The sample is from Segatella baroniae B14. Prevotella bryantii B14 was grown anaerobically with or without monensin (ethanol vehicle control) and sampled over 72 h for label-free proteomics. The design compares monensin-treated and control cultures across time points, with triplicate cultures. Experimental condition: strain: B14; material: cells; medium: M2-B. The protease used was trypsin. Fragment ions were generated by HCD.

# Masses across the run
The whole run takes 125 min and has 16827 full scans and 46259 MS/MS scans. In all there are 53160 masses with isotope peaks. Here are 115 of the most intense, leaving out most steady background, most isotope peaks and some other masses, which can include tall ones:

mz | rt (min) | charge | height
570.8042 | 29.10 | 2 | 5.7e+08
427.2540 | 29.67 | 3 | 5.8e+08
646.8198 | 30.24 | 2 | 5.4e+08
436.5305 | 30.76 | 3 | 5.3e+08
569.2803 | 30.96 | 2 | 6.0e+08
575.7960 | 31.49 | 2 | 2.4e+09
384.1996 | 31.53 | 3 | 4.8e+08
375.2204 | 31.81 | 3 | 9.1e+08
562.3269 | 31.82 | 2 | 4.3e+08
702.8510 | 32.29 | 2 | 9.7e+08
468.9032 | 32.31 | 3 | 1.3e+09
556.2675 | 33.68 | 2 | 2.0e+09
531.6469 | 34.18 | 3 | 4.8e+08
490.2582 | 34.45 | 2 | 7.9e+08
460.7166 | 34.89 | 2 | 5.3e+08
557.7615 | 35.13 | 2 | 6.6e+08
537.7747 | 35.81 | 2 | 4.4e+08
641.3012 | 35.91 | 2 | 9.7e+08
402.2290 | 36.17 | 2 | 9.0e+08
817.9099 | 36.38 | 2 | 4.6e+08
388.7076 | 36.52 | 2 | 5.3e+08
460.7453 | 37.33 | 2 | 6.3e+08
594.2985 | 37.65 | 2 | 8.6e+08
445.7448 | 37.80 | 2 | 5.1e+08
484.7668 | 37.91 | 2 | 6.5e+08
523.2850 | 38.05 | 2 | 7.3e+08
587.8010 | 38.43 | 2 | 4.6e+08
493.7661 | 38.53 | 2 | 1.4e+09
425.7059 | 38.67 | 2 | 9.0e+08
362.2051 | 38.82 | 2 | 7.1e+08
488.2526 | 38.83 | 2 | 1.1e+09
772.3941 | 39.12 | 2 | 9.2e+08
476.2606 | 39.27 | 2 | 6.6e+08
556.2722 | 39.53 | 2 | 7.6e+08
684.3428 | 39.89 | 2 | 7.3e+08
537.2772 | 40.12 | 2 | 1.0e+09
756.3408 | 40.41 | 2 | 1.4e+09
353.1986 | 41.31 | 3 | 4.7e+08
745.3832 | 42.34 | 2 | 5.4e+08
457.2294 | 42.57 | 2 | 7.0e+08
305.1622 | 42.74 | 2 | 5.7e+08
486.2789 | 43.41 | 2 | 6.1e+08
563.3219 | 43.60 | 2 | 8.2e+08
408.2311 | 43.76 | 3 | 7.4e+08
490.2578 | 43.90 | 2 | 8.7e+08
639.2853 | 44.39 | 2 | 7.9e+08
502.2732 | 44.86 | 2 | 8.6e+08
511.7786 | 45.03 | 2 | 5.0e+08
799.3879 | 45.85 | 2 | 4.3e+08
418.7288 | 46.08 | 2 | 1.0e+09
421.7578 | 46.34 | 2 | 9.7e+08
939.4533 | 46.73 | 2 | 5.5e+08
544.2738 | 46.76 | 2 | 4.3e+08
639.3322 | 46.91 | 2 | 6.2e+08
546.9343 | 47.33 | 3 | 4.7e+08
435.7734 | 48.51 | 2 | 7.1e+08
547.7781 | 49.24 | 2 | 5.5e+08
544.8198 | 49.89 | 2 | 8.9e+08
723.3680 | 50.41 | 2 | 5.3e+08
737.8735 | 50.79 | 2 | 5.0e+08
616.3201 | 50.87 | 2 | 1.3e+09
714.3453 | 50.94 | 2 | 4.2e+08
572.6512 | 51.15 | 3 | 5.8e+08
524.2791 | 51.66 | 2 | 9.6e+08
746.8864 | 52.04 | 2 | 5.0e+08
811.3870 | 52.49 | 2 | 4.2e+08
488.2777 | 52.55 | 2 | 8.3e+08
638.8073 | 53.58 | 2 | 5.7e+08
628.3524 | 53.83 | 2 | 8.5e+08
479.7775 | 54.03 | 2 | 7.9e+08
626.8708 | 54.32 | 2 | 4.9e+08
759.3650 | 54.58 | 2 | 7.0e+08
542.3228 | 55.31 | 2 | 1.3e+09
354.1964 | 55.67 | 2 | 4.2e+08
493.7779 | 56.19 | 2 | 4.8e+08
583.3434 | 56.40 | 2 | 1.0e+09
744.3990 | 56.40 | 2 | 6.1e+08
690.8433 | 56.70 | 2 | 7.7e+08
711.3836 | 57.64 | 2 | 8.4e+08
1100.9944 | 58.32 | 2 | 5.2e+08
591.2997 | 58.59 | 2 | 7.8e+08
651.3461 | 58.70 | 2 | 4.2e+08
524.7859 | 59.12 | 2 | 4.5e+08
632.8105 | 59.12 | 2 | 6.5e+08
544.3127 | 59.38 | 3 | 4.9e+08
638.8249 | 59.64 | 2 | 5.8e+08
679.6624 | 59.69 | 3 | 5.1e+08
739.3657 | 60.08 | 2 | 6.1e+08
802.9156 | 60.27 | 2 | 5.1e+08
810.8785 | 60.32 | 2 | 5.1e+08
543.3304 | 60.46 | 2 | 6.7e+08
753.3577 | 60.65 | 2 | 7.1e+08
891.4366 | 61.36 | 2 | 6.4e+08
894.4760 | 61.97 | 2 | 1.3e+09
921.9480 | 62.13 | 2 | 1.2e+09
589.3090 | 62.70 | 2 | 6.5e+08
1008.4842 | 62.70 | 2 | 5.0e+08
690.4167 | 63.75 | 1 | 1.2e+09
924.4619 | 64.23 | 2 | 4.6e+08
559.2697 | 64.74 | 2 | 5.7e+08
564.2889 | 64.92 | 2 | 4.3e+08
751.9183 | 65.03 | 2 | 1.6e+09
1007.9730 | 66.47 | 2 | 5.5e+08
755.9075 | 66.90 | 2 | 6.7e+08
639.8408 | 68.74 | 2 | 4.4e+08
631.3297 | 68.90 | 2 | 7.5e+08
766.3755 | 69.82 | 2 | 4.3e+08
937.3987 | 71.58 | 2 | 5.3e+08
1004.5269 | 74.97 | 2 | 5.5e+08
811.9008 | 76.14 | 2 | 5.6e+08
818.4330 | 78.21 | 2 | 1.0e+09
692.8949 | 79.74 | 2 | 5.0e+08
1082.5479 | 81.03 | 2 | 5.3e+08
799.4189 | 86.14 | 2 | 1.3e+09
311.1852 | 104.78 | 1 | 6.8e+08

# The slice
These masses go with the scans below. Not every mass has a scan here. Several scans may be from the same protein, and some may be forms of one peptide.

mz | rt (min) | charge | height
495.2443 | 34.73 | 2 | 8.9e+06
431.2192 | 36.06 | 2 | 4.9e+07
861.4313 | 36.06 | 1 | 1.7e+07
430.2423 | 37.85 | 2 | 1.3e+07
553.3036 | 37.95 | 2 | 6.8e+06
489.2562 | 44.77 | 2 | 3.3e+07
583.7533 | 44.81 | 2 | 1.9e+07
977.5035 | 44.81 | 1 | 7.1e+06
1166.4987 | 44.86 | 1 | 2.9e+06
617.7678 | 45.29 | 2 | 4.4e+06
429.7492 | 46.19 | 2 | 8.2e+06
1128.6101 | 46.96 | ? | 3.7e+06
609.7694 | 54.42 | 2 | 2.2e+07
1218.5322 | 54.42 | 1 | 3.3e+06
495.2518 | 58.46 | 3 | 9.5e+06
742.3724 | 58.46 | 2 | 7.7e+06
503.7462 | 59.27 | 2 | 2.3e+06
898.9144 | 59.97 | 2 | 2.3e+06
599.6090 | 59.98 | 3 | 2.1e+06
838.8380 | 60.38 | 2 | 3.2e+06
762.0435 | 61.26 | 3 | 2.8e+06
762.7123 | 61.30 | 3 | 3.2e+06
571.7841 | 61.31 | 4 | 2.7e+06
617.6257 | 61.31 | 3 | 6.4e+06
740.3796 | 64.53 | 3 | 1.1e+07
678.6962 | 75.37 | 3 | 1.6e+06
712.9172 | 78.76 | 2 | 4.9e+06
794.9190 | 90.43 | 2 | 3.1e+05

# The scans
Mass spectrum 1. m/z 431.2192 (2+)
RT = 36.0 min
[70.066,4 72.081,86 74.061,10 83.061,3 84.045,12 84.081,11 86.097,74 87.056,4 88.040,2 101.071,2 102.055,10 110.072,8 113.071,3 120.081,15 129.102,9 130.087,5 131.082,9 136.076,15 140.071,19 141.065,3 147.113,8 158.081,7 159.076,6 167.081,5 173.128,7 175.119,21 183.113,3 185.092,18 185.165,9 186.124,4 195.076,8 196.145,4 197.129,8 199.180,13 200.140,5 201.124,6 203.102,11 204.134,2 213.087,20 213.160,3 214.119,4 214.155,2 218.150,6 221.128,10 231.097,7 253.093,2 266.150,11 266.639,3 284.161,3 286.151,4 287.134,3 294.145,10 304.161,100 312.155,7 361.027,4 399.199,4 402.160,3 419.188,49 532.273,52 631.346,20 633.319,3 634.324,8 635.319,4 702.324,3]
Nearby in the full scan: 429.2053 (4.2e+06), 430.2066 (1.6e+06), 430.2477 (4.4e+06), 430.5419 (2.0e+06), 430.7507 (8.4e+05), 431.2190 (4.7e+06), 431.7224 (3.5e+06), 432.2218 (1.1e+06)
Candidates, best first:
1. ETVLDER | firm, 99%
Ion assignments: 72.081 -> V immonium | 74.061 -> T immonium | 84.045 -> E-H2O immonium | 86.097 -> L/I immonium | 88.040 -> D immonium | 102.055 -> a1 | 173.128 -> TV-CO internal | 175.119 -> y1 | 183.113 -> TV-H2O internal | 185.165 -> VL-CO internal | 201.124 -> TV internal | 203.102 -> a2 | 213.087 -> b2-H2O | 213.160 -> VL internal | 231.097 -> b2 | 266.639 -> y4²⁺ | 286.151 -> y2-H2O | 287.134 -> y2-NH3 | 304.161 -> y2 | 312.155 -> b3-H2O | 402.160 -> y3-NH3 | 419.188 -> y3 | 532.273 -> y4 | 631.346 -> y5

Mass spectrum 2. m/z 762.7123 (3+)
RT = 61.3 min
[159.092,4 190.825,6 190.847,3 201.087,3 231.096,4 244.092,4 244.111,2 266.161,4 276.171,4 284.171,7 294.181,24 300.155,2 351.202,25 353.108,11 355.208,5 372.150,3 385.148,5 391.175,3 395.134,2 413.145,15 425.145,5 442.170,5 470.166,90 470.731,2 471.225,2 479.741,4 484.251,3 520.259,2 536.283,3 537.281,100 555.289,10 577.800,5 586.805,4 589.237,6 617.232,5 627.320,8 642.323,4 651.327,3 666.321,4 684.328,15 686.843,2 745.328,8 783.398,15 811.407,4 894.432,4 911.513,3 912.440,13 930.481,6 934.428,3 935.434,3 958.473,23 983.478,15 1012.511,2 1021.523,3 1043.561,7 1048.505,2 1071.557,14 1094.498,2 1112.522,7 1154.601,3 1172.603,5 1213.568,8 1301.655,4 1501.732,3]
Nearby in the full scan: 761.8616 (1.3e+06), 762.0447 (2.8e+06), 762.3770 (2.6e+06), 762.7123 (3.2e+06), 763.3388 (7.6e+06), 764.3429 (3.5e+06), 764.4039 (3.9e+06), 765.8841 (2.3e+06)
Candidates, best first:
1. DQQVRPSFITEAEVEAEAHK at M+2 | firm, 99%
Ion assignments: 201.087 -> EA internal | 231.096 -> TE internal | 244.092 -> b2 | 266.161 -> y2-H2O | 284.171 -> y2 | 300.155 -> AEV internal | 355.208 -> y3 | 372.150 -> b3 | 470.731 -> b8-H2O²⁺ | 479.741 -> b8²⁺ | 484.251 -> y4 | 536.283 -> b9²⁺ | 537.281 -> y5-H2O | 555.289 -> y5 | 577.800 -> b10-H2O²⁺ | 586.805 -> b10²⁺ | 627.320 -> b5 | 642.323 -> b11-H2O²⁺ | 651.327 -> b11²⁺ | 666.321 -> y6-H2O | 684.328 -> y6 | 686.843 -> b12²⁺ | 783.398 -> y7 | 811.407 -> b7 | 894.432 -> y8-H2O | 912.440 -> y8 | 930.481 -> a8 | 958.473 -> b8 | 983.478 -> y9 | 1012.511 -> y18-NH3²⁺ | 1043.561 -> a9 | 1071.557 -> b9 | 1112.522 -> y10 | 1154.601 -> b10-H2O | 1172.603 -> b10 | 1213.568 -> y11 | 1301.655 -> b11 | 1501.732 -> b13

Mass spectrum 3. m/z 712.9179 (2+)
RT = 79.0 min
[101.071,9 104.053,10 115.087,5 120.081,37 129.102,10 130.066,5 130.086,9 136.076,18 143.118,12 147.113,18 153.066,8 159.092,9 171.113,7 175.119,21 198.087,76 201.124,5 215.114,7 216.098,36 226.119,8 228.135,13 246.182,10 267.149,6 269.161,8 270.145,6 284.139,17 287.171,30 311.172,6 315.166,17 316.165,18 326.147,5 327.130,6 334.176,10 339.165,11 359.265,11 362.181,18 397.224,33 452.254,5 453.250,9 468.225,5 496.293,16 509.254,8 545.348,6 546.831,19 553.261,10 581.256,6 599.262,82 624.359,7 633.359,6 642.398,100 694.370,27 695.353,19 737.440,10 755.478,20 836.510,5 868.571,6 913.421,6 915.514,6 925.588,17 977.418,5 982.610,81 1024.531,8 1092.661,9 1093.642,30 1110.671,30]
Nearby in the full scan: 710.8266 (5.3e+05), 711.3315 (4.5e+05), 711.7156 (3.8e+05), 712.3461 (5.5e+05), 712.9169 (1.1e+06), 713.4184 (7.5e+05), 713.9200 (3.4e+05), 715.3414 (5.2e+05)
Candidates, best first:
1. GSAVQGGLLPWIVK | firm, 99%
Ion assignments: 101.071 -> Q immonium | 129.102 -> y1-H2O | 130.086 -> y1-NH3 | 143.118 -> AV-CO internal | 147.113 -> y1 | 159.092 -> W immonium | 171.113 -> AV internal | 198.087 -> b3-H2O | 216.098 -> b3 | 228.135 -> VQ internal | 246.182 -> y2 | 284.139 -> PW internal | 287.171 -> a4 | 315.166 -> b4 | 359.265 -> y3 | 397.224 -> LPW internal | 496.293 -> PWIV internal | 545.348 -> y4 | 642.398 -> y5 | 755.478 -> y6 | 868.571 -> y7 | 925.588 -> y8 | 982.610 -> y9 | 1093.642 -> y10-NH3 | 1110.671 -> y10

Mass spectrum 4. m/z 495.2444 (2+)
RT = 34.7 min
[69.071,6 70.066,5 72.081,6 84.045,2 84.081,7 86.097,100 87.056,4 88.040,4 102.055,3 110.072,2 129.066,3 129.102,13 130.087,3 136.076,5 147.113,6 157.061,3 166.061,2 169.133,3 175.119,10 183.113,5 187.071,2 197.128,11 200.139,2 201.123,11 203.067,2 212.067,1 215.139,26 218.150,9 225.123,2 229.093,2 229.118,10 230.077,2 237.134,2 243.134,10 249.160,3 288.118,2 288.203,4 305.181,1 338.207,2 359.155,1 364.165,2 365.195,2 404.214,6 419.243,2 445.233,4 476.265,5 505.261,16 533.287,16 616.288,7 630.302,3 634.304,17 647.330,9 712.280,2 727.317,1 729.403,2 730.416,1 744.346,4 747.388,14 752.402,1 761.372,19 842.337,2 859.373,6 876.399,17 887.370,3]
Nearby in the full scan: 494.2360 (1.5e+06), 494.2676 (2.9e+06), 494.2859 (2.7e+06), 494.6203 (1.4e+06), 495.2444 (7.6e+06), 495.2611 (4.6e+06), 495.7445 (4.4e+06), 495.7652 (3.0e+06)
Candidates, best first:
1. IDNNGGMIR | firm, 99%
Ion assignments: 86.097 -> L/I immonium | 87.056 -> N immonium | 88.040 -> D immonium | 175.119 -> y1 | 201.123 -> a2 | 229.093 -> NN internal | 229.118 -> b2 | 230.077 -> DN internal | 288.203 -> y2 | 419.243 -> y3 | 476.265 -> y4 | 533.287 -> y5 | 630.302 -> y6-NH3 | 647.330 -> y6 | 744.346 -> y7-NH3 | 761.372 -> y7 | 859.373 -> y8-NH3 | 876.399 -> y8

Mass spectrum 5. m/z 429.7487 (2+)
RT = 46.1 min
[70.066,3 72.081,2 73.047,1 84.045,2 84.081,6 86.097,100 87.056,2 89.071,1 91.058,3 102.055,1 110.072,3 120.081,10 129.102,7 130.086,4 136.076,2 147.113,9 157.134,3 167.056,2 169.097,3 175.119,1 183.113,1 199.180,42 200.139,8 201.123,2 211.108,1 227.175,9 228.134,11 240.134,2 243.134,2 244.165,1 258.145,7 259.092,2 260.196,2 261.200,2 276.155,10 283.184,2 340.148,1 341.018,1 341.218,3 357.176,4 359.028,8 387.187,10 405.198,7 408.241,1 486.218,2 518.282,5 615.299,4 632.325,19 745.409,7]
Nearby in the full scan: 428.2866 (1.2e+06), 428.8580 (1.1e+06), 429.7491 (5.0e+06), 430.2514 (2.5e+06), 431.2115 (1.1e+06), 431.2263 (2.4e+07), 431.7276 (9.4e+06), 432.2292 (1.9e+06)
Candidates, best first:
1. LLNIEEK | firm, 99%
Ion assignments: 84.045 -> E-H2O immonium | 84.081 -> K-NH3 immonium | 86.097 -> L/I immonium | 87.056 -> N immonium | 102.055 -> E immonium | 129.102 -> y1-H2O | 130.086 -> y1-NH3 | 147.113 -> y1 | 199.180 -> a2 | 200.139 -> LN-CO internal | 227.175 -> b2 | 228.134 -> LN internal | 243.134 -> IE internal | 258.145 -> y2-H2O | 259.092 -> EE internal | 276.155 -> y2 | 341.218 -> b3 | 357.176 -> NIE internal | 387.187 -> y3-H2O | 405.198 -> y3 | 486.218 -> NIEE internal | 518.282 -> y4 | 615.299 -> y5-NH3 | 632.325 -> y5 | 745.409 -> y6

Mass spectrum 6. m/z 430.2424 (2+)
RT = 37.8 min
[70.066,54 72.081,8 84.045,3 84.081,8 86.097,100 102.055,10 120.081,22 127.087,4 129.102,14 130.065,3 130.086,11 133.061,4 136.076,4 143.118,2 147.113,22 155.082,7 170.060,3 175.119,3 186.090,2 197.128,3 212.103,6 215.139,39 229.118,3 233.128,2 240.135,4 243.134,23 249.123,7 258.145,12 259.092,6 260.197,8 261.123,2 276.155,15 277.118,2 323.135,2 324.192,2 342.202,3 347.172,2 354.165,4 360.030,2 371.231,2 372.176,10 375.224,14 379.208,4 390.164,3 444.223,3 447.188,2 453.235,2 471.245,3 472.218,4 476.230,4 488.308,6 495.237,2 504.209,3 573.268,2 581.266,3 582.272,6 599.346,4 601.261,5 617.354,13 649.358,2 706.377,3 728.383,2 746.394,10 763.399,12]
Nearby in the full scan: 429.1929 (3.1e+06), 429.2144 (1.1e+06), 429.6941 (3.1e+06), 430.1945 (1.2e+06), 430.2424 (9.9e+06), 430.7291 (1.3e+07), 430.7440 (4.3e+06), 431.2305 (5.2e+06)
Candidates, best first:
1. LEEIVEK | firm, 99%
Ion assignments: 72.081 -> V immonium | 84.045 -> E-H2O immonium | 84.081 -> K-NH3 immonium | 86.097 -> L/I immonium | 102.055 -> E immonium | 129.102 -> y1-H2O | 130.086 -> y1-NH3 | 147.113 -> y1 | 215.139 -> a2 | 229.118 -> VE internal | 243.134 -> b2 | 258.145 -> y2-H2O | 259.092 -> EE internal | 276.155 -> y2 | 324.192 -> EIV-H2O internal | 342.202 -> EIV internal | 354.165 -> b3-H2O | 372.176 -> b3 | 375.224 -> y3 | 471.245 -> EEIV internal | 488.308 -> y4 | 599.346 -> y5-H2O | 617.354 -> y5 | 728.383 -> y6-H2O | 746.394 -> y6

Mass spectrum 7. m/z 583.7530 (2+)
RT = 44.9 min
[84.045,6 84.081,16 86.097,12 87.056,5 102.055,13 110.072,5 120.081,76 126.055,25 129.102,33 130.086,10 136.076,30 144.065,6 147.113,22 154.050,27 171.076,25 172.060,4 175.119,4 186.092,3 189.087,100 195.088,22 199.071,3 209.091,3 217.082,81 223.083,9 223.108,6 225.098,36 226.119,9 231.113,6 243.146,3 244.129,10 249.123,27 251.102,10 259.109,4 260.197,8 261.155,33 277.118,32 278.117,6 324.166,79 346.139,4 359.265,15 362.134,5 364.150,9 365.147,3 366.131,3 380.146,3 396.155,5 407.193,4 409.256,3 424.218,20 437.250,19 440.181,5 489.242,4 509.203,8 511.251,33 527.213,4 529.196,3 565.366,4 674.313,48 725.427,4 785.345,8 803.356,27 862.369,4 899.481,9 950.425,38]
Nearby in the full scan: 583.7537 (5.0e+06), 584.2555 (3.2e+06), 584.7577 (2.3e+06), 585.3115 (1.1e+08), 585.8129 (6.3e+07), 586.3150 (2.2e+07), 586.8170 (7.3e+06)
Candidates, best first:
1. SEFEYSYNK | firm, 99%
Ion assignments: 84.045 -> E-H2O immonium | 84.081 -> K-NH3 immonium | 87.056 -> N immonium | 102.055 -> E immonium | 120.081 -> F immonium | 129.102 -> y1-H2O | 130.086 -> y1-NH3 | 136.076 -> Y immonium | 147.113 -> y1 | 189.087 -> a2 | 199.071 -> b2-H2O | 217.082 -> b2 | 223.108 -> YS-CO internal | 243.146 -> y2-H2O | 244.129 -> y2-NH3 | 249.123 -> EF-CO internal | 251.102 -> YS internal | 259.109 -> EF-H2O internal | 261.155 -> y2 | 277.118 -> EF internal | 346.139 -> b3-H2O | 362.134 -> EYS-H2O internal | 364.150 -> b3 | 365.147 -> SYN internal | 380.146 -> EYS internal | 407.193 -> y3-NH3 | 424.218 -> y3 | 440.181 -> FEY internal | 511.251 -> y4 | 527.213 -> FEYS internal | 674.313 -> y5 | 785.345 -> y6-H2O | 803.356 -> y6 | 950.425 -> y7

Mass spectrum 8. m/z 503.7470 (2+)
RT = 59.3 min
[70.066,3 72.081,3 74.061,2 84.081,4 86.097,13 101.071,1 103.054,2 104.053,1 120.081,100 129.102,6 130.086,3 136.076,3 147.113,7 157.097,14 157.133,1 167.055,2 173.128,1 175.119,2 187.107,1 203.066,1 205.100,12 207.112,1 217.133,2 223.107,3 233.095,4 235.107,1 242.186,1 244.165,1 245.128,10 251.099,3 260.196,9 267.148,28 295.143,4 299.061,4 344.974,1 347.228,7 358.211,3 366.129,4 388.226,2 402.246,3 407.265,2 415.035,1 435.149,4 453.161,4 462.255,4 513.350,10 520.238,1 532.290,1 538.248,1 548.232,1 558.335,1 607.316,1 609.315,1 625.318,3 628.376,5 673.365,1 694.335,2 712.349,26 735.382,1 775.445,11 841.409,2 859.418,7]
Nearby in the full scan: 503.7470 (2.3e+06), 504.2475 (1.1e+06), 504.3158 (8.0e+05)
Candidates, best first:
1. FFSYDSLK | firm, 99%
Ion assignments: 84.081 -> K-NH3 immonium | 86.097 -> L/I immonium | 120.081 -> F immonium | 129.102 -> y1-H2O | 130.086 -> y1-NH3 | 136.076 -> Y immonium | 147.113 -> y1 | 203.066 -> DS internal | 207.112 -> FS-CO internal | 235.107 -> FS internal | 242.186 -> y2-H2O | 260.196 -> y2 | 267.148 -> a2 | 295.143 -> b2 | 347.228 -> y3 | 366.129 -> SYD internal | 453.161 -> SYDS internal | 462.255 -> y4 | 625.318 -> y5 | 694.335 -> y6-H2O | 712.349 -> y6 | 841.409 -> y7-H2O | 859.418 -> y7

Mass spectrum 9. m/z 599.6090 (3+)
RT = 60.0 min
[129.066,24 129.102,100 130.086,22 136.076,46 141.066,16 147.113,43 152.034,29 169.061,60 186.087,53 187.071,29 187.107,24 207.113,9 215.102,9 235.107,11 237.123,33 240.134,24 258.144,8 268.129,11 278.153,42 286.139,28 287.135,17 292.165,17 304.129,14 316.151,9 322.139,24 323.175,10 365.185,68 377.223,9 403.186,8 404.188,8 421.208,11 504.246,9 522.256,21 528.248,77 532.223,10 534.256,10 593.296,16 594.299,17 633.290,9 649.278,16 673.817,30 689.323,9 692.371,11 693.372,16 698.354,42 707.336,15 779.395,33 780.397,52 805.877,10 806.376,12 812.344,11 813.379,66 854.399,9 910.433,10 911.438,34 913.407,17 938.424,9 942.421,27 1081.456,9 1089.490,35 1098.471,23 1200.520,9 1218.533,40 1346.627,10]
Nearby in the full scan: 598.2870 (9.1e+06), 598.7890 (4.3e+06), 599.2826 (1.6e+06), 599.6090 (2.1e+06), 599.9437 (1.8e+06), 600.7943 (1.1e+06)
Candidates, best first:
1. GQTYKEFEDVAYSMK at M+1 | firm, 99%
Ion assignments: 129.102 -> y1-H2O | 130.086 -> y1-NH3 | 136.076 -> Y immonium | 147.113 -> y1 | 169.061 -> b2-NH3 | 186.087 -> b2 | 187.107 -> DV-CO internal | 207.113 -> AY-CO internal | 215.102 -> DV internal | 235.107 -> AY internal | 240.134 -> KE-H2O internal | 258.144 -> KE internal | 278.153 -> y2 | 286.139 -> DVA internal | 287.135 -> b3 | 292.165 -> YK internal | 304.129 -> AYS-H2O internal | 322.139 -> AYS internal | 365.185 -> y3 | 421.208 -> YKE internal | 522.256 -> TYKE internal | 528.248 -> y4 | 534.256 -> KEFE internal | 673.817 -> y11²⁺ | 689.323 -> b6-H2O | 698.354 -> y6 | 707.336 -> b6 | 805.877 -> y13²⁺ | 806.376 -> y13²⁺+i | 813.379 -> y7 | 854.399 -> b7 | 942.421 -> y8 | 1089.490 -> y9 | 1098.471 -> b9 | 1200.520 -> y10-H2O | 1218.533 -> y10 | 1346.627 -> y11

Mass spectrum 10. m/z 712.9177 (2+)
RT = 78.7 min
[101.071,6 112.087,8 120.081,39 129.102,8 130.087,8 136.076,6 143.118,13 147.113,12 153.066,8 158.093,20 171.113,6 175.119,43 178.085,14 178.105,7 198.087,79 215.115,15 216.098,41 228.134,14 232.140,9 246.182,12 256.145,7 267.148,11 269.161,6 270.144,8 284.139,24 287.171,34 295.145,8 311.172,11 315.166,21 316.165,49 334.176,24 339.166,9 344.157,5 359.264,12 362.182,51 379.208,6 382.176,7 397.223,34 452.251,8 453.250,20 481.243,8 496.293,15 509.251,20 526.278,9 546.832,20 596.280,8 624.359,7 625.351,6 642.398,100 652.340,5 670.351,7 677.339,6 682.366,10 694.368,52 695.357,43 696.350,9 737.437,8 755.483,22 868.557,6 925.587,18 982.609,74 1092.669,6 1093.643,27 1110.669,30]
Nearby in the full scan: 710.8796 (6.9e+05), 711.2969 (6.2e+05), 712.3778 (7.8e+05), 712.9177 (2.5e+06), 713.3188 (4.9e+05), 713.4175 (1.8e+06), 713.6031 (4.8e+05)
Same precursor as scan 3 and at about the same time. Recurring here: scan 3's y1, y2, y3, y5, y6, y8, y9 and y10.
Candidates, best first:
1. GSAVQGGLLPWIVK | firm, 99%
Ion assignments: 101.071 -> Q immonium | 129.102 -> y1-H2O | 130.087 -> y1-NH3 | 147.113 -> y1 | 198.087 -> b3-H2O | 216.098 -> b3 | 228.134 -> GGL internal | 246.182 -> y2 | 287.171 -> a4 | 315.166 -> b4 | 359.264 -> y3 | 397.223 -> LPW internal | 496.293 -> PWIV internal | 642.398 -> y5 | 652.340 -> b8-H2O | 670.351 -> b8 | 755.483 -> y6 | 925.587 -> y8 | 982.609 -> y9 | 1093.643 -> y10-NH3 | 1110.669 -> y10

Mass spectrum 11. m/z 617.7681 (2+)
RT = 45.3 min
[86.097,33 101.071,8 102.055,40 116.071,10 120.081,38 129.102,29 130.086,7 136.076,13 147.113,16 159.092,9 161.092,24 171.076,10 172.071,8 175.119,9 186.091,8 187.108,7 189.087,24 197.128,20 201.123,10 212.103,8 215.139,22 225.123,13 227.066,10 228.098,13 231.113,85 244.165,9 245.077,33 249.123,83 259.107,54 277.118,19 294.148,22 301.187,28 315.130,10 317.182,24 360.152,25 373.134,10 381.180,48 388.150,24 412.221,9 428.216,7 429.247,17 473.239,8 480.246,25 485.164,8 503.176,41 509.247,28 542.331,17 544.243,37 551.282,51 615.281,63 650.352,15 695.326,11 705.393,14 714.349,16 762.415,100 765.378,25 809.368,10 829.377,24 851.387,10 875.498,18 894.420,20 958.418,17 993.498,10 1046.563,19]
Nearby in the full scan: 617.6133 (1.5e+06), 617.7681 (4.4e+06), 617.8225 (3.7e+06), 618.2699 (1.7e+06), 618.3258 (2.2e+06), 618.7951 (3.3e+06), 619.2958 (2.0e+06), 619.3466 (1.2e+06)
Candidates, best first:
1. EFEDVAYSM[+15.9949]K | firm, 99%
Ion assignments: 102.055 -> a1 | 120.081 -> F immonium | 129.102 -> y1-H2O | 130.086 -> y1-NH3 | 136.076 -> Y immonium | 147.113 -> y1 | 249.123 -> a2 | 259.107 -> b2-H2O | 277.118 -> b2 | 294.148 -> y2 | 317.182 -> y3-CH4SO | 381.180 -> y3 | 388.150 -> b3-H2O | 480.246 -> y4-CH4SO | 503.176 -> b4-H2O | 544.243 -> y4 | 551.282 -> y5-CH4SO | 615.281 -> y5 | 650.352 -> y6-CH4SO | 714.349 -> y6 | 765.378 -> y7-CH4SO | 829.377 -> y7 | 894.420 -> y8-CH4SO | 958.418 -> y8
Likely co-fragmented peptide: TSGNIGYIQGPK/2 at m/z 617.82, with 189.087 -> b2 | 244.165 -> y2 | 301.187 -> y3 | 360.152 -> b4 | 429.247 -> y4 | 542.331 -> y5 | 705.393 -> y6 | 762.415 -> y7 | 875.498 -> y8 | 1046.563 -> y10

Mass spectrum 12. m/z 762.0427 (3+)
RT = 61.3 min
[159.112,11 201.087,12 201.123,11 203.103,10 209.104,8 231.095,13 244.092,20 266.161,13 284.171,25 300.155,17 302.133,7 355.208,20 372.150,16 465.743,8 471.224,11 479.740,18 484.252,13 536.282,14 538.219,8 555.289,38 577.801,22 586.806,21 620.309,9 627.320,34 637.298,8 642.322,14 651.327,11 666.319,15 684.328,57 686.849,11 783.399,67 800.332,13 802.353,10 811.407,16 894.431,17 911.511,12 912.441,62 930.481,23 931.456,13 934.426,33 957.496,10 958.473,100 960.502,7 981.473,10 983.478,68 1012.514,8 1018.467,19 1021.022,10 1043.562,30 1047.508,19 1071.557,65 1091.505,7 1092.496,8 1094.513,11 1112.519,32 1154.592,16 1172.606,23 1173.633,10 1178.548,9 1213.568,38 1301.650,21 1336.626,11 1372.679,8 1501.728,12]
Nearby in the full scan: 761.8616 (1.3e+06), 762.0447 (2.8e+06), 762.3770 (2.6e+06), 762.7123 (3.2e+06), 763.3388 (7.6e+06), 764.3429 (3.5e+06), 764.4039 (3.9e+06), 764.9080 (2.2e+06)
Candidates, best first:
1. DQQVRPSFITEAEVEAEAHK | firm, 99%
Ion assignments: 201.087 -> EA internal | 203.103 -> TE-CO internal | 209.104 -> AH internal | 231.095 -> TE internal | 244.092 -> b2 | 266.161 -> y2-H2O | 284.171 -> y2 | 300.155 -> AEV internal | 302.133 -> TEA internal | 355.208 -> y3 | 372.150 -> b3 | 471.224 -> b4 | 479.740 -> b8²⁺ | 484.252 -> y4 | 536.282 -> b9²⁺ | 555.289 -> y5 | 577.801 -> b10-H2O²⁺ | 586.806 -> b10²⁺ | 627.320 -> b5 | 642.322 -> b11-H2O²⁺ | 651.327 -> b11²⁺ | 666.319 -> y6-H2O | 684.328 -> y6 | 686.849 -> b12²⁺ | 783.399 -> y7 | 811.407 -> b7 | 894.431 -> y8-H2O | 912.441 -> y8 | 930.481 -> a8 | 958.473 -> b8 | 983.478 -> y9 | 1012.514 -> y18-NH3²⁺ | 1021.022 -> y18²⁺ | 1043.562 -> a9 | 1071.557 -> b9 | 1094.513 -> y10-H2O | 1112.519 -> y10 | 1154.592 -> b10-H2O | 1172.606 -> b10 | 1213.568 -> y11 | 1301.650 -> b11 | 1372.679 -> b12 | 1501.728 -> b13

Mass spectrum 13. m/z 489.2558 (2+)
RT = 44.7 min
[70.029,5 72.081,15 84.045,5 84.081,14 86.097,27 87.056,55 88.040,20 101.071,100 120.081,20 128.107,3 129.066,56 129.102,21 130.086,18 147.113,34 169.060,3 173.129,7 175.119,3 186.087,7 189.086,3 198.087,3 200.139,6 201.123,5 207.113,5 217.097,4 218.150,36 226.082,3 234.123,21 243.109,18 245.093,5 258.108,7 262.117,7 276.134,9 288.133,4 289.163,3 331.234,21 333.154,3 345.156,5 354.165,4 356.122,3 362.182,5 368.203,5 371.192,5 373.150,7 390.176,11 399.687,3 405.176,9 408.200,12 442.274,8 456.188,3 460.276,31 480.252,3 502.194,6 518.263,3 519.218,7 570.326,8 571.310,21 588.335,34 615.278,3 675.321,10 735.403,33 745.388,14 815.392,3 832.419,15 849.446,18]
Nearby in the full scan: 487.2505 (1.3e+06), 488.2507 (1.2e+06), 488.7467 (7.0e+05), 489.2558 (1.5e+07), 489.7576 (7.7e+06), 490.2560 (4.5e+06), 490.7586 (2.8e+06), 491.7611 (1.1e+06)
Candidates, best first:
1. GANFQELAK | firm, 99%
Ion assignments: 84.045 -> E-H2O immonium | 84.081 -> K-NH3 immonium | 86.097 -> L/I immonium | 87.056 -> N immonium | 101.071 -> a2 | 120.081 -> F immonium | 129.066 -> b2 | 129.102 -> y1-H2O | 130.086 -> y1-NH3 | 147.113 -> y1 | 186.087 -> AN internal | 200.139 -> y2-H2O | 201.123 -> y2-NH3 | 218.150 -> y2 | 226.082 -> b3-NH3 | 234.123 -> NF-CO internal | 243.109 -> b3 | 258.108 -> QE internal | 262.117 -> NF internal | 276.134 -> FQ internal | 331.234 -> y3 | 333.154 -> ANF internal | 362.182 -> a4 | 368.203 -> y6²⁺ | 371.192 -> QEL internal | 373.150 -> b4-NH3 | 390.176 -> b4 | 405.176 -> FQE internal | 460.276 -> y4 | 480.252 -> parent-H2O²⁺ | 518.263 -> FQEL internal | 519.218 -> NFQE internal | 570.326 -> y5-H2O | 571.310 -> y5-NH3 | 588.335 -> y5 | 735.403 -> y6 | 832.419 -> y7-NH3 | 849.446 -> y7

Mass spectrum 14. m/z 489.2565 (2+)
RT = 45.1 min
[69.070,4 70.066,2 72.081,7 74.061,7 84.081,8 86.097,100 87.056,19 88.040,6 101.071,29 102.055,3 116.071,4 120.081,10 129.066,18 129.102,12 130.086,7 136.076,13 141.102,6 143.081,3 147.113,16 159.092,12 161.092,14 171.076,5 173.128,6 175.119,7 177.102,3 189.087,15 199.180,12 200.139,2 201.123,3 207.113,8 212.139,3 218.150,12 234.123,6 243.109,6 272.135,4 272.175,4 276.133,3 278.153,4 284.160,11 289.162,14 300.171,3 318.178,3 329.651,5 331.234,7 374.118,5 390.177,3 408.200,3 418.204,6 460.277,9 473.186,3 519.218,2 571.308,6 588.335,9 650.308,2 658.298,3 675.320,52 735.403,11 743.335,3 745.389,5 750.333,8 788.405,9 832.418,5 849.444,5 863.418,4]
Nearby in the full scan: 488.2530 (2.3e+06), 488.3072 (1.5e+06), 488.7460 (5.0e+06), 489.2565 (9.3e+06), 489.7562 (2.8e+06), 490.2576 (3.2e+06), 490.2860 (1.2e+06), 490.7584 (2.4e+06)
Same precursor as scan 13 and at about the same time. Shared peaks include that scan's b4, y1, y2, y3, y4, y5, y6 and y7.
Candidates, best first:
1. GANFQELAK | firm, 99%
Ion assignments: 84.081 -> K-NH3 immonium | 86.097 -> L/I immonium | 87.056 -> N immonium | 101.071 -> a2 | 102.055 -> E immonium | 120.081 -> F immonium | 129.066 -> b2 | 129.102 -> y1-H2O | 130.086 -> y1-NH3 | 147.113 -> y1 | 200.139 -> y2-H2O | 201.123 -> y2-NH3 | 218.150 -> y2 | 243.109 -> b3 | 276.133 -> FQ internal | 331.234 -> y3 | 390.177 -> b4 | 460.277 -> y4 | 519.218 -> NFQE internal | 571.308 -> y5-NH3 | 588.335 -> y5 | 735.403 -> y6 | 743.335 -> b7-NH3 | 832.418 -> y7-NH3 | 849.444 -> y7

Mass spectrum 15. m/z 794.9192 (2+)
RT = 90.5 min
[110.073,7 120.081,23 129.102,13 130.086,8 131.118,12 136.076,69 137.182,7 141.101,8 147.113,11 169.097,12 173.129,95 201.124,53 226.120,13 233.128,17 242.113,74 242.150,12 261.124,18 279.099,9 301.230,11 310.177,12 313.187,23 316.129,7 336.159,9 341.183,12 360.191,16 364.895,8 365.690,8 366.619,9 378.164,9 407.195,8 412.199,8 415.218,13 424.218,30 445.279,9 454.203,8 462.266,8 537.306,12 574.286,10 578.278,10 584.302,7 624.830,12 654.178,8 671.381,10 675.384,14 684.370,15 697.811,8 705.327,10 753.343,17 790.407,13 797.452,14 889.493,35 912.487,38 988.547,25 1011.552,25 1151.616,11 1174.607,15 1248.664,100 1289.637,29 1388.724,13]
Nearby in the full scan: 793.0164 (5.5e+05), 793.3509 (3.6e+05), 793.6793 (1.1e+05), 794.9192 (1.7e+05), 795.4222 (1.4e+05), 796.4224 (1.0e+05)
Candidates, best first:
1. SIVDYVDLFINYK | firm, 99%
Ion assignments: 120.081 -> F immonium | 129.102 -> y1-H2O | 130.086 -> y1-NH3 | 136.076 -> Y immonium | 147.113 -> y1 | 173.129 -> a2 | 201.124 -> b2 | 279.099 -> DY internal | 310.177 -> y2 | 378.164 -> VDY internal | 407.195 -> y3-NH3 | 415.218 -> b4 | 424.218 -> y3 | 537.306 -> y4 | 578.278 -> b5 | 684.370 -> y5 | 797.452 -> y6 | 912.487 -> y7 | 1011.552 -> y8 | 1174.607 -> y9 | 1289.637 -> y10 | 1388.724 -> y11

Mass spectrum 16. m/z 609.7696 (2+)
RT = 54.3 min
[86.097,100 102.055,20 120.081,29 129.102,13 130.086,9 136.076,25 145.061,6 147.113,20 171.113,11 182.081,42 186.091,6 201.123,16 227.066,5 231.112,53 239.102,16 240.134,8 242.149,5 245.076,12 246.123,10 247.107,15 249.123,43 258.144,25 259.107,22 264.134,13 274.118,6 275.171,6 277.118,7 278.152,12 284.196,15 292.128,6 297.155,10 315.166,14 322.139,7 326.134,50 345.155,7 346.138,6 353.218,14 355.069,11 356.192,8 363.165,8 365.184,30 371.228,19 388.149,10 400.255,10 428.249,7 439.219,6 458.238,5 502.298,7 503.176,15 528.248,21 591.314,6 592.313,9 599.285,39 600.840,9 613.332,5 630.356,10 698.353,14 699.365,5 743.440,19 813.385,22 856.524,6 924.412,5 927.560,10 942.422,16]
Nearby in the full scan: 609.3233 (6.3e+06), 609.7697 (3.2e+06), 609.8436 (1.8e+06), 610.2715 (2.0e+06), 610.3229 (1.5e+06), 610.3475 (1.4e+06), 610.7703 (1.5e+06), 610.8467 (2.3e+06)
Compared with scan 11, the neutral mass is about 16.00 Da lighter. The peaks in common include scan 11's b2 and y1. Moved by the same mass: that scan's y2 to 278.152, y3 to 365.184, y4 to 528.248, y5 to 599.285, y6 to 698.353.
Candidates, best first:
1. EFEDVAYSMK | firm, 99%
Ion assignments: 102.055 -> a1 | 120.081 -> F immonium | 129.102 -> y1-H2O | 130.086 -> y1-NH3 | 136.076 -> Y immonium | 147.113 -> y1 | 249.123 -> a2 | 259.107 -> b2-H2O | 277.118 -> b2 | 278.152 -> y2 | 322.139 -> AYS internal | 365.184 -> y3 | 388.149 -> b3-H2O | 503.176 -> b4-H2O | 528.248 -> y4 | 599.285 -> y5 | 698.353 -> y6 | 813.385 -> y7 | 924.412 -> y8-H2O | 942.422 -> y8
Likely co-fragmented peptide: QYAIIQNIQK/2 at m/z 609.85, with 275.171 -> y2 | 292.128 -> b2 | 363.165 -> b3 | 502.298 -> y4 | 630.356 -> y5 | 743.440 -> y6 | 856.524 -> y7 | 927.560 -> y8

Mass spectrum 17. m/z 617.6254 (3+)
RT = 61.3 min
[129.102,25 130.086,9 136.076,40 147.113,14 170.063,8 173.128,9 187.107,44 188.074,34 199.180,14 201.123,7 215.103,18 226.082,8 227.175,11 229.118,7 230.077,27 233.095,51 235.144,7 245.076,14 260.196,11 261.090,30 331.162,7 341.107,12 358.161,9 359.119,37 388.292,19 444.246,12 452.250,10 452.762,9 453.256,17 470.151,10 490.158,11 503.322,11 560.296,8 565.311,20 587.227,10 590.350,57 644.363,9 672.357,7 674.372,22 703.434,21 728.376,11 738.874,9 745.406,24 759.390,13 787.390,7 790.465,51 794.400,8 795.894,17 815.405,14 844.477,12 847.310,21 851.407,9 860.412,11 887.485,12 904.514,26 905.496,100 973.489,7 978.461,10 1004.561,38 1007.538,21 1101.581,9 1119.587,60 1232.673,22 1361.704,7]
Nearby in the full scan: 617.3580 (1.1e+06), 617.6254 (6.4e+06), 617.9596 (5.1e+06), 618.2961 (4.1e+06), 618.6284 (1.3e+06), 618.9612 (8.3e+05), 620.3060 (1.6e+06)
Candidates, best first:
1. MENDELDVDSLSDKLK | firm, 99%
Ion assignments: 129.102 -> y1-H2O | 130.086 -> y1-NH3 | 147.113 -> y1 | 173.128 -> SL-CO internal | 187.107 -> DV-CO internal | 201.123 -> SL internal | 215.103 -> DV internal | 229.118 -> LD internal | 230.077 -> ND internal | 233.095 -> a2 | 245.076 -> DE internal | 260.196 -> y2 | 261.090 -> b2 | 331.162 -> SDK internal | 341.107 -> END-H2O internal | 358.161 -> DEL internal | 359.119 -> END internal | 388.292 -> y3 | 444.246 -> y8-H2O²⁺ | 490.158 -> b4 | 503.322 -> y4 | 560.296 -> y10²⁺ | 590.350 -> y5 | 672.357 -> y12-H2O²⁺ | 703.434 -> y6 | 738.874 -> y13²⁺ | 787.390 -> y14-NH3²⁺ | 790.465 -> y7 | 795.894 -> y14²⁺ | 847.310 -> b7 | 851.407 -> y15-H2O²⁺ | 860.412 -> y15²⁺ | 887.485 -> y8-H2O | 905.496 -> y8 | 1004.561 -> y9 | 1101.581 -> y10-H2O | 1119.587 -> y10 | 1232.673 -> y11 | 1361.704 -> y12
Likely co-fragmented peptide: ETGEEETVYSYGGYLR/3 at m/z 618.28, with 565.311 -> y5 | 728.376 -> y6 | 815.405 -> y7 | 978.461 -> y8

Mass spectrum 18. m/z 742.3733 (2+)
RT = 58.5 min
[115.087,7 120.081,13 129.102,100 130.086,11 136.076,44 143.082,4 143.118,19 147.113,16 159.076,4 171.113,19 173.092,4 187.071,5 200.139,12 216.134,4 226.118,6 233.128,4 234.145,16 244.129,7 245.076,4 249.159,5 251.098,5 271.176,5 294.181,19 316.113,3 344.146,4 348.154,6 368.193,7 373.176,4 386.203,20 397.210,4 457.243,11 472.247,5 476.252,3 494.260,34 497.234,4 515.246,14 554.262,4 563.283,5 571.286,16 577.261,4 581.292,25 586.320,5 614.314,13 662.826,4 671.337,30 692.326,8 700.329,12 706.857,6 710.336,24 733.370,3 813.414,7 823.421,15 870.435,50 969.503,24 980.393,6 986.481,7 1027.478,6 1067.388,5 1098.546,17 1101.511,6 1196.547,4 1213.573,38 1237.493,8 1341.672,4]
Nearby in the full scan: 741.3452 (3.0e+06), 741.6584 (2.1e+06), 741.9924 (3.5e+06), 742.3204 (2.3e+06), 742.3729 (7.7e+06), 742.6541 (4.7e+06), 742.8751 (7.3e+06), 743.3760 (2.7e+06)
Candidates, best first:
1. AAKDEVGLENYFK | firm, 99%
Ion assignments: 115.087 -> a2 | 120.081 -> F immonium | 129.102 -> y1-H2O | 130.086 -> y1-NH3 | 136.076 -> Y immonium | 143.082 -> b2 | 143.118 -> GL-CO internal | 147.113 -> y1 | 171.113 -> GL internal | 200.139 -> AK internal | 216.134 -> KD-CO internal | 244.129 -> KD internal | 245.076 -> DE internal | 271.176 -> b3 | 294.181 -> y2 | 344.146 -> DEV internal | 368.193 -> b4-H2O | 386.203 -> b4 | 457.243 -> y3 | 476.252 -> y8-H2O²⁺ | 497.234 -> b5-H2O | 515.246 -> b5 | 554.262 -> y4-NH3 | 571.286 -> y4 | 586.320 -> a6 | 614.314 -> b6 | 662.826 -> y11-NH3²⁺ | 671.337 -> b7 | 700.329 -> y5 | 706.857 -> y12²⁺ | 733.370 -> parent-H2O²⁺ | 813.414 -> y6 | 870.435 -> y7 | 969.503 -> y8 | 1098.546 -> y9 | 1196.547 -> y10-NH3 | 1213.573 -> y10 | 1341.672 -> y11

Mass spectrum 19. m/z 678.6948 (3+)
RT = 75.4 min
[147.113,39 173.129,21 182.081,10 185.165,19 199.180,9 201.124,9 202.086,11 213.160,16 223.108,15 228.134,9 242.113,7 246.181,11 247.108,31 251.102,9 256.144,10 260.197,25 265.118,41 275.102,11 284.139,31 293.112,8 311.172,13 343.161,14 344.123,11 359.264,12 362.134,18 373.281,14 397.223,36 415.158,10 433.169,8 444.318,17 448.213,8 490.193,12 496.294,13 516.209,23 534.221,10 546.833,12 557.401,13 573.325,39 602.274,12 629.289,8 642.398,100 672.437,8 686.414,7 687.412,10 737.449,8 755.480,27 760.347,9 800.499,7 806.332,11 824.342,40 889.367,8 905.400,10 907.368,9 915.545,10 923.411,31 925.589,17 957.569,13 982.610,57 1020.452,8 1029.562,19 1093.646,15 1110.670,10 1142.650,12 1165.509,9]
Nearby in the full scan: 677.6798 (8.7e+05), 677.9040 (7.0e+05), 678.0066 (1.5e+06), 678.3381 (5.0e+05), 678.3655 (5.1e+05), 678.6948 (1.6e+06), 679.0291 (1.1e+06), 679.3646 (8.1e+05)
Candidates, best first:
1. YSDDKGSAVQGGLLPWIVK at M+1 | firm, 99%
Ion assignments: 147.113 -> y1 | 223.108 -> a2 | 228.134 -> GGL internal | 246.181 -> y2 | 251.102 -> b2 | 359.264 -> y3 | 397.223 -> LPW internal | 496.294 -> PWIV internal | 642.398 -> y5 | 755.480 -> y6 | 806.332 -> b8-H2O | 824.342 -> b8 | 905.400 -> b9-H2O | 923.411 -> b9 | 925.589 -> y8 | 982.610 -> y9 | 1093.646 -> y10-NH3 | 1110.670 -> y10 | 1165.509 -> b12

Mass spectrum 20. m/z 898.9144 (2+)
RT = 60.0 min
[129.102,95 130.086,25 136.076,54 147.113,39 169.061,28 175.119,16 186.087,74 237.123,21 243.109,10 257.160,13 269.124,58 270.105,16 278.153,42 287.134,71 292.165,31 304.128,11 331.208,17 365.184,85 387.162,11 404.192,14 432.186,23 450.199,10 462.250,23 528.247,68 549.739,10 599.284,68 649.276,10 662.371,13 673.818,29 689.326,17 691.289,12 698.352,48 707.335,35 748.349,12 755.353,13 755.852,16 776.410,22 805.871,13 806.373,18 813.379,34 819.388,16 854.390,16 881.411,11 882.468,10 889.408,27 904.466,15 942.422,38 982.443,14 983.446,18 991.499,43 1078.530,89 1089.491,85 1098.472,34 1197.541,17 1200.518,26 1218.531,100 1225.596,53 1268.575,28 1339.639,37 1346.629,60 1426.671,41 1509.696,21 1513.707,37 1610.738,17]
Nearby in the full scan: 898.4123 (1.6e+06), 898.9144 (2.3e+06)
Candidates, best first:
1. GQTYKEFEDVAYSMK at M+1 | firm, 99%
Ion assignments: 129.102 -> y1-H2O | 130.086 -> y1-NH3 | 136.076 -> Y immonium | 147.113 -> y1 | 169.061 -> b2-NH3 | 186.087 -> b2 | 269.124 -> b3-H2O | 270.105 -> b3-NH3 | 278.153 -> y2 | 287.134 -> b3 | 292.165 -> YK internal | 365.184 -> y3 | 432.186 -> b4-H2O | 450.199 -> b4 | 528.247 -> y4 | 549.739 -> b9²⁺ | 599.284 -> y5 | 673.818 -> y11²⁺ | 689.326 -> b6-H2O | 698.352 -> y6 | 707.335 -> b6 | 755.353 -> y12²⁺ | 755.852 -> y12²⁺+i | 805.871 -> y13²⁺ | 806.373 -> y13²⁺+i | 813.379 -> y7 | 889.408 -> parent-H2O²⁺ | 942.422 -> y8 | 983.446 -> b8 | 1089.491 -> y9 | 1098.472 -> b9 | 1197.541 -> b10 | 1200.518 -> y10-H2O | 1218.531 -> y10 | 1268.575 -> b11 | 1346.629 -> y11 | 1509.696 -> y12 | 1610.738 -> y13

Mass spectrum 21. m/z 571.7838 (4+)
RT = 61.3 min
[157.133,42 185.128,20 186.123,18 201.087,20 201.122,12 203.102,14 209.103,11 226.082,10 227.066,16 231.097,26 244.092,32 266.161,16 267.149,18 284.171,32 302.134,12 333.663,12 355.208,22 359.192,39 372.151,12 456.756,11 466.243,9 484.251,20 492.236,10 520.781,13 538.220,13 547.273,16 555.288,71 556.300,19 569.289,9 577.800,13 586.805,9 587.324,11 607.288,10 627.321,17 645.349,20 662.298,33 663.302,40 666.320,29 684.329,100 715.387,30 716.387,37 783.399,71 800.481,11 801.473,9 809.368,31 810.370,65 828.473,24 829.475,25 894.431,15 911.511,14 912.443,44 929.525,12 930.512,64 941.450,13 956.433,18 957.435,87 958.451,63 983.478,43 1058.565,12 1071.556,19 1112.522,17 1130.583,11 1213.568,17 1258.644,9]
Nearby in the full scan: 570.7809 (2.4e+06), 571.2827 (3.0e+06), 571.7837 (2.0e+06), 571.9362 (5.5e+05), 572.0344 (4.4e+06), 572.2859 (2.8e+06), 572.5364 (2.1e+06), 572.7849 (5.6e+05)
Same neutral mass as scan 12, at another charge and at about the same time. The peaks in common include scan 12's y4, y5, y6, y7, y8, y9, y10 and y11.
Candidates, best first:
1. DQQVRPSFITEAEVEAEAHK | firm, 99%
Ion assignments: 201.087 -> EA internal | 203.102 -> TE-CO internal | 209.103 -> AH internal | 226.082 -> b2-H2O | 227.066 -> b2-NH3 | 231.097 -> TE internal | 244.092 -> b2 | 266.161 -> y2-H2O | 284.171 -> y2 | 302.134 -> TEA internal | 333.663 -> y6-H2O²⁺ | 355.208 -> y3 | 372.151 -> b3 | 466.243 -> y4-H2O | 484.251 -> y4 | 555.288 -> y5 | 577.800 -> b10-H2O²⁺ | 586.805 -> b10²⁺ | 607.288 -> y11²⁺ | 627.321 -> b5 | 666.320 -> y6-H2O | 684.329 -> y6 | 783.399 -> y7 | 894.431 -> y8-H2O | 912.443 -> y8 | 941.450 -> b8-NH3 | 983.478 -> y9 | 1071.556 -> b9 | 1112.522 -> y10 | 1213.568 -> y11

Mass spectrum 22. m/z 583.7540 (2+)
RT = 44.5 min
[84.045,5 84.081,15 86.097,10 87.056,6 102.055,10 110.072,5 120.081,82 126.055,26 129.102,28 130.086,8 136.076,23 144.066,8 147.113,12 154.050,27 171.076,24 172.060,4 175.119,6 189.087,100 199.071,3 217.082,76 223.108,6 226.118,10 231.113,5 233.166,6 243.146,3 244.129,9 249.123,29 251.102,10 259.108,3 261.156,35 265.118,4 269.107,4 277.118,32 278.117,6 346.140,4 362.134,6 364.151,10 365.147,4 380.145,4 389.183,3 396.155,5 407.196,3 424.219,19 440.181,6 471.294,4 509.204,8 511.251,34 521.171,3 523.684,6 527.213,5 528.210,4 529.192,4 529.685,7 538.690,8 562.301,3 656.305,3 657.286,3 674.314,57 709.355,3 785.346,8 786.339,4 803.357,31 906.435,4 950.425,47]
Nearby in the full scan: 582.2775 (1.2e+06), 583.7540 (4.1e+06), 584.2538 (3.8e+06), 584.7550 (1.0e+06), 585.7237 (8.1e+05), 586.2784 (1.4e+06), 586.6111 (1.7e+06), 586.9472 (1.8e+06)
The same precursor as scan 7 and at about the same time. The peaks in common include that scan's b3, y1, y2, y3, y4, y5, y6 and y7.
Candidates, best first:
1. SEFEYSYNK | firm, 99%
Ion assignments: 84.045 -> E-H2O immonium | 84.081 -> K-NH3 immonium | 87.056 -> N immonium | 102.055 -> E immonium | 120.081 -> F immonium | 129.102 -> y1-H2O | 130.086 -> y1-NH3 | 136.076 -> Y immonium | 147.113 -> y1 | 189.087 -> a2 | 199.071 -> b2-H2O | 217.082 -> b2 | 223.108 -> YS-CO internal | 243.146 -> y2-H2O | 244.129 -> y2-NH3 | 249.123 -> EF-CO internal | 251.102 -> YS internal | 259.108 -> EF-H2O internal | 261.156 -> y2 | 277.118 -> EF internal | 346.140 -> b3-H2O | 362.134 -> EYS-H2O internal | 364.151 -> b3 | 365.147 -> SYN internal | 380.145 -> EYS internal | 407.196 -> y3-NH3 | 424.219 -> y3 | 440.181 -> FEY internal | 511.251 -> y4 | 527.213 -> FEYS internal | 528.210 -> YSYN internal | 656.305 -> y5-H2O | 657.286 -> y5-NH3 | 674.314 -> y5 | 785.346 -> y6-H2O | 803.357 -> y6 | 950.425 -> y7

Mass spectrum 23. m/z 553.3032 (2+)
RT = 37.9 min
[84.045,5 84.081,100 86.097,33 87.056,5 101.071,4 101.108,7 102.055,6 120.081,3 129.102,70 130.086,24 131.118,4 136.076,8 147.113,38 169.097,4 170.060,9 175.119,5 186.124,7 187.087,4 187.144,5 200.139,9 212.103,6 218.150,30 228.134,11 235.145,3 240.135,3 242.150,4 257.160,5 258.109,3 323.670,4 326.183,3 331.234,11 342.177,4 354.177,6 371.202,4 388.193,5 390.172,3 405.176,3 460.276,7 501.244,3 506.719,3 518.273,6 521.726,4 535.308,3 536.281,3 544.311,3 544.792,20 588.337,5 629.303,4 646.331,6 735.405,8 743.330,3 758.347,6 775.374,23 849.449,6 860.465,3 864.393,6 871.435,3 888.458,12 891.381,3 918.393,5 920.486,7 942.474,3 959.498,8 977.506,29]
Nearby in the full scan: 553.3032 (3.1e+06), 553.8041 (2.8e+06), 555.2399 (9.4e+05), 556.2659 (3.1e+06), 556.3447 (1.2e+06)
Against scan 14, the neutral mass is about 128.09 Da heavier. Recurring here: scan 14's y1, y2, y3, y4, y5, y6 and y7. Moved by the same mass: scan 14's b2 to 257.160 (b3 here), b3 to 371.202 (b4 here), b4 to 518.273 (b5 here).
Candidates, best first:
1. KGANFQELAK | firm, 99%
Ion assignments: 84.045 -> E-H2O immonium | 84.081 -> K-NH3 immonium | 86.097 -> L/I immonium | 87.056 -> N immonium | 101.071 -> Q immonium | 101.108 -> a1 | 102.055 -> E immonium | 120.081 -> F immonium | 129.102 -> y1-H2O | 130.086 -> y1-NH3 | 147.113 -> y1 | 169.097 -> b2-NH3 | 186.124 -> b2 | 200.139 -> y2-H2O | 218.150 -> y2 | 240.135 -> b3-NH3 | 257.160 -> b3 | 258.109 -> QE internal | 323.670 -> b6²⁺ | 331.234 -> y3 | 354.177 -> b4-NH3 | 371.202 -> b4 | 388.193 -> b7²⁺ | 405.176 -> FQE internal | 460.276 -> y4 | 501.244 -> b5-NH3 | 518.273 -> b5 | 544.792 -> parent-NH3²⁺ | 588.337 -> y5 | 629.303 -> b6-NH3 | 646.331 -> b6 | 735.405 -> y6 | 758.347 -> b7-NH3 | 775.374 -> b7 | 849.449 -> y7 | 860.465 -> a8 | 871.435 -> b8-NH3 | 888.458 -> b8 | 920.486 -> y8 | 942.474 -> b9-NH3 | 959.498 -> b9 | 977.506 -> y9

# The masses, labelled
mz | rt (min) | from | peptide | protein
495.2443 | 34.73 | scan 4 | IDNNGGMIR | Ppic-type ppiase domain protein (D8DZV5)
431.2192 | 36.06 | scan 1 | ETVLDER | Ppic-type ppiase domain protein (D8DZV5)
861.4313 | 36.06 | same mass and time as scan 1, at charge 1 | ETVLDER | Ppic-type ppiase domain protein (D8DZV5)
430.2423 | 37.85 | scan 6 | LEEIVEK | xseB
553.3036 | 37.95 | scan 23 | KGANFQELAK | Ppic-type ppiase domain protein (D8DZV5)
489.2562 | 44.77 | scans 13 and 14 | GANFQELAK | Ppic-type ppiase domain protein (D8DZV5)
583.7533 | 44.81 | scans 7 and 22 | SEFEYSYNK | Ppic-type ppiase domain protein (D8DZV5)
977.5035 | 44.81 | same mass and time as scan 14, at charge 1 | GANFQELAK | Ppic-type ppiase domain protein (D8DZV5)
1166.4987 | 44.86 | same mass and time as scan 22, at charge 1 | SEFEYSYNK | Ppic-type ppiase domain protein (D8DZV5)
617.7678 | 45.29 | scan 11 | EFEDVAYSM[+15.9949]K | Ppic-type ppiase domain protein (D8DZV5)
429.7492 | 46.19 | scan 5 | LLNIEEK | xseB
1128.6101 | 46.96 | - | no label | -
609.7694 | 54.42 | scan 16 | EFEDVAYSMK | Ppic-type ppiase domain protein (D8DZV5)
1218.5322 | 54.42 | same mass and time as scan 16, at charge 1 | EFEDVAYSMK | Ppic-type ppiase domain protein (D8DZV5)
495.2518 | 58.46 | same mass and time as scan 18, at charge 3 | AAKDEVGLENYFK | Ppic-type ppiase domain protein (D8DZV5)
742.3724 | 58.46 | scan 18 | AAKDEVGLENYFK | Ppic-type ppiase domain protein (D8DZV5)
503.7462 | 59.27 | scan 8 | FFSYDSLK | Ppic-type ppiase domain protein (D8DZV5)
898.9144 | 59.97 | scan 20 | GQTYKEFEDVAYSMK at M+1 | Ppic-type ppiase domain protein (D8DZV5)
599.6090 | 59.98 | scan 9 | GQTYKEFEDVAYSMK at M+1 | Ppic-type ppiase domain protein (D8DZV5)
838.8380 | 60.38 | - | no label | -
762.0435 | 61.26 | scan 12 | DQQVRPSFITEAEVEAEAHK | Ppic-type ppiase domain protein (D8DZV5)
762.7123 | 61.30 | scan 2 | DQQVRPSFITEAEVEAEAHK at M+2 | Ppic-type ppiase domain protein (D8DZV5)
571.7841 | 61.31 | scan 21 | DQQVRPSFITEAEVEAEAHK | Ppic-type ppiase domain protein (D8DZV5)
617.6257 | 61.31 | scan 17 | MENDELDVDSLSDKLK | xseB
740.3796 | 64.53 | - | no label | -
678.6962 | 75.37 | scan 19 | YSDDKGSAVQGGLLPWIVK at M+1 | Ppic-type ppiase domain protein (D8DZV5)
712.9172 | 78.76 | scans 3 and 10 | GSAVQGGLLPWIVK | Ppic-type ppiase domain protein (D8DZV5)
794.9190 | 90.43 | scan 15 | SIVDYVDLFINYK | Ppic-type ppiase domain protein (D8DZV5)

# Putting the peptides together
- Scans 1, 2, 3, 4, 7, 8, 9, 10, 11, 12, 13, 14, 15, 16, 18, 19, 20, 21, 22 and 23: 13 peptides of Ppic-type ppiase domain protein (PBR_2816, D8DZV5, Segatella baroniae). These scans cover residues 36-44, 55-67, 93-112, 121-129, 162-171, 173-206, 231-238, 273-279 and 315-327 of its 476 residues.
- Scans 5, 6 and 17: 3 peptides of Exodeoxyribonuclease VII small subunit (xseB, D8DVK2, Segatella baroniae). These scans cover residues 17-39 and 62-68 of its 68 residues.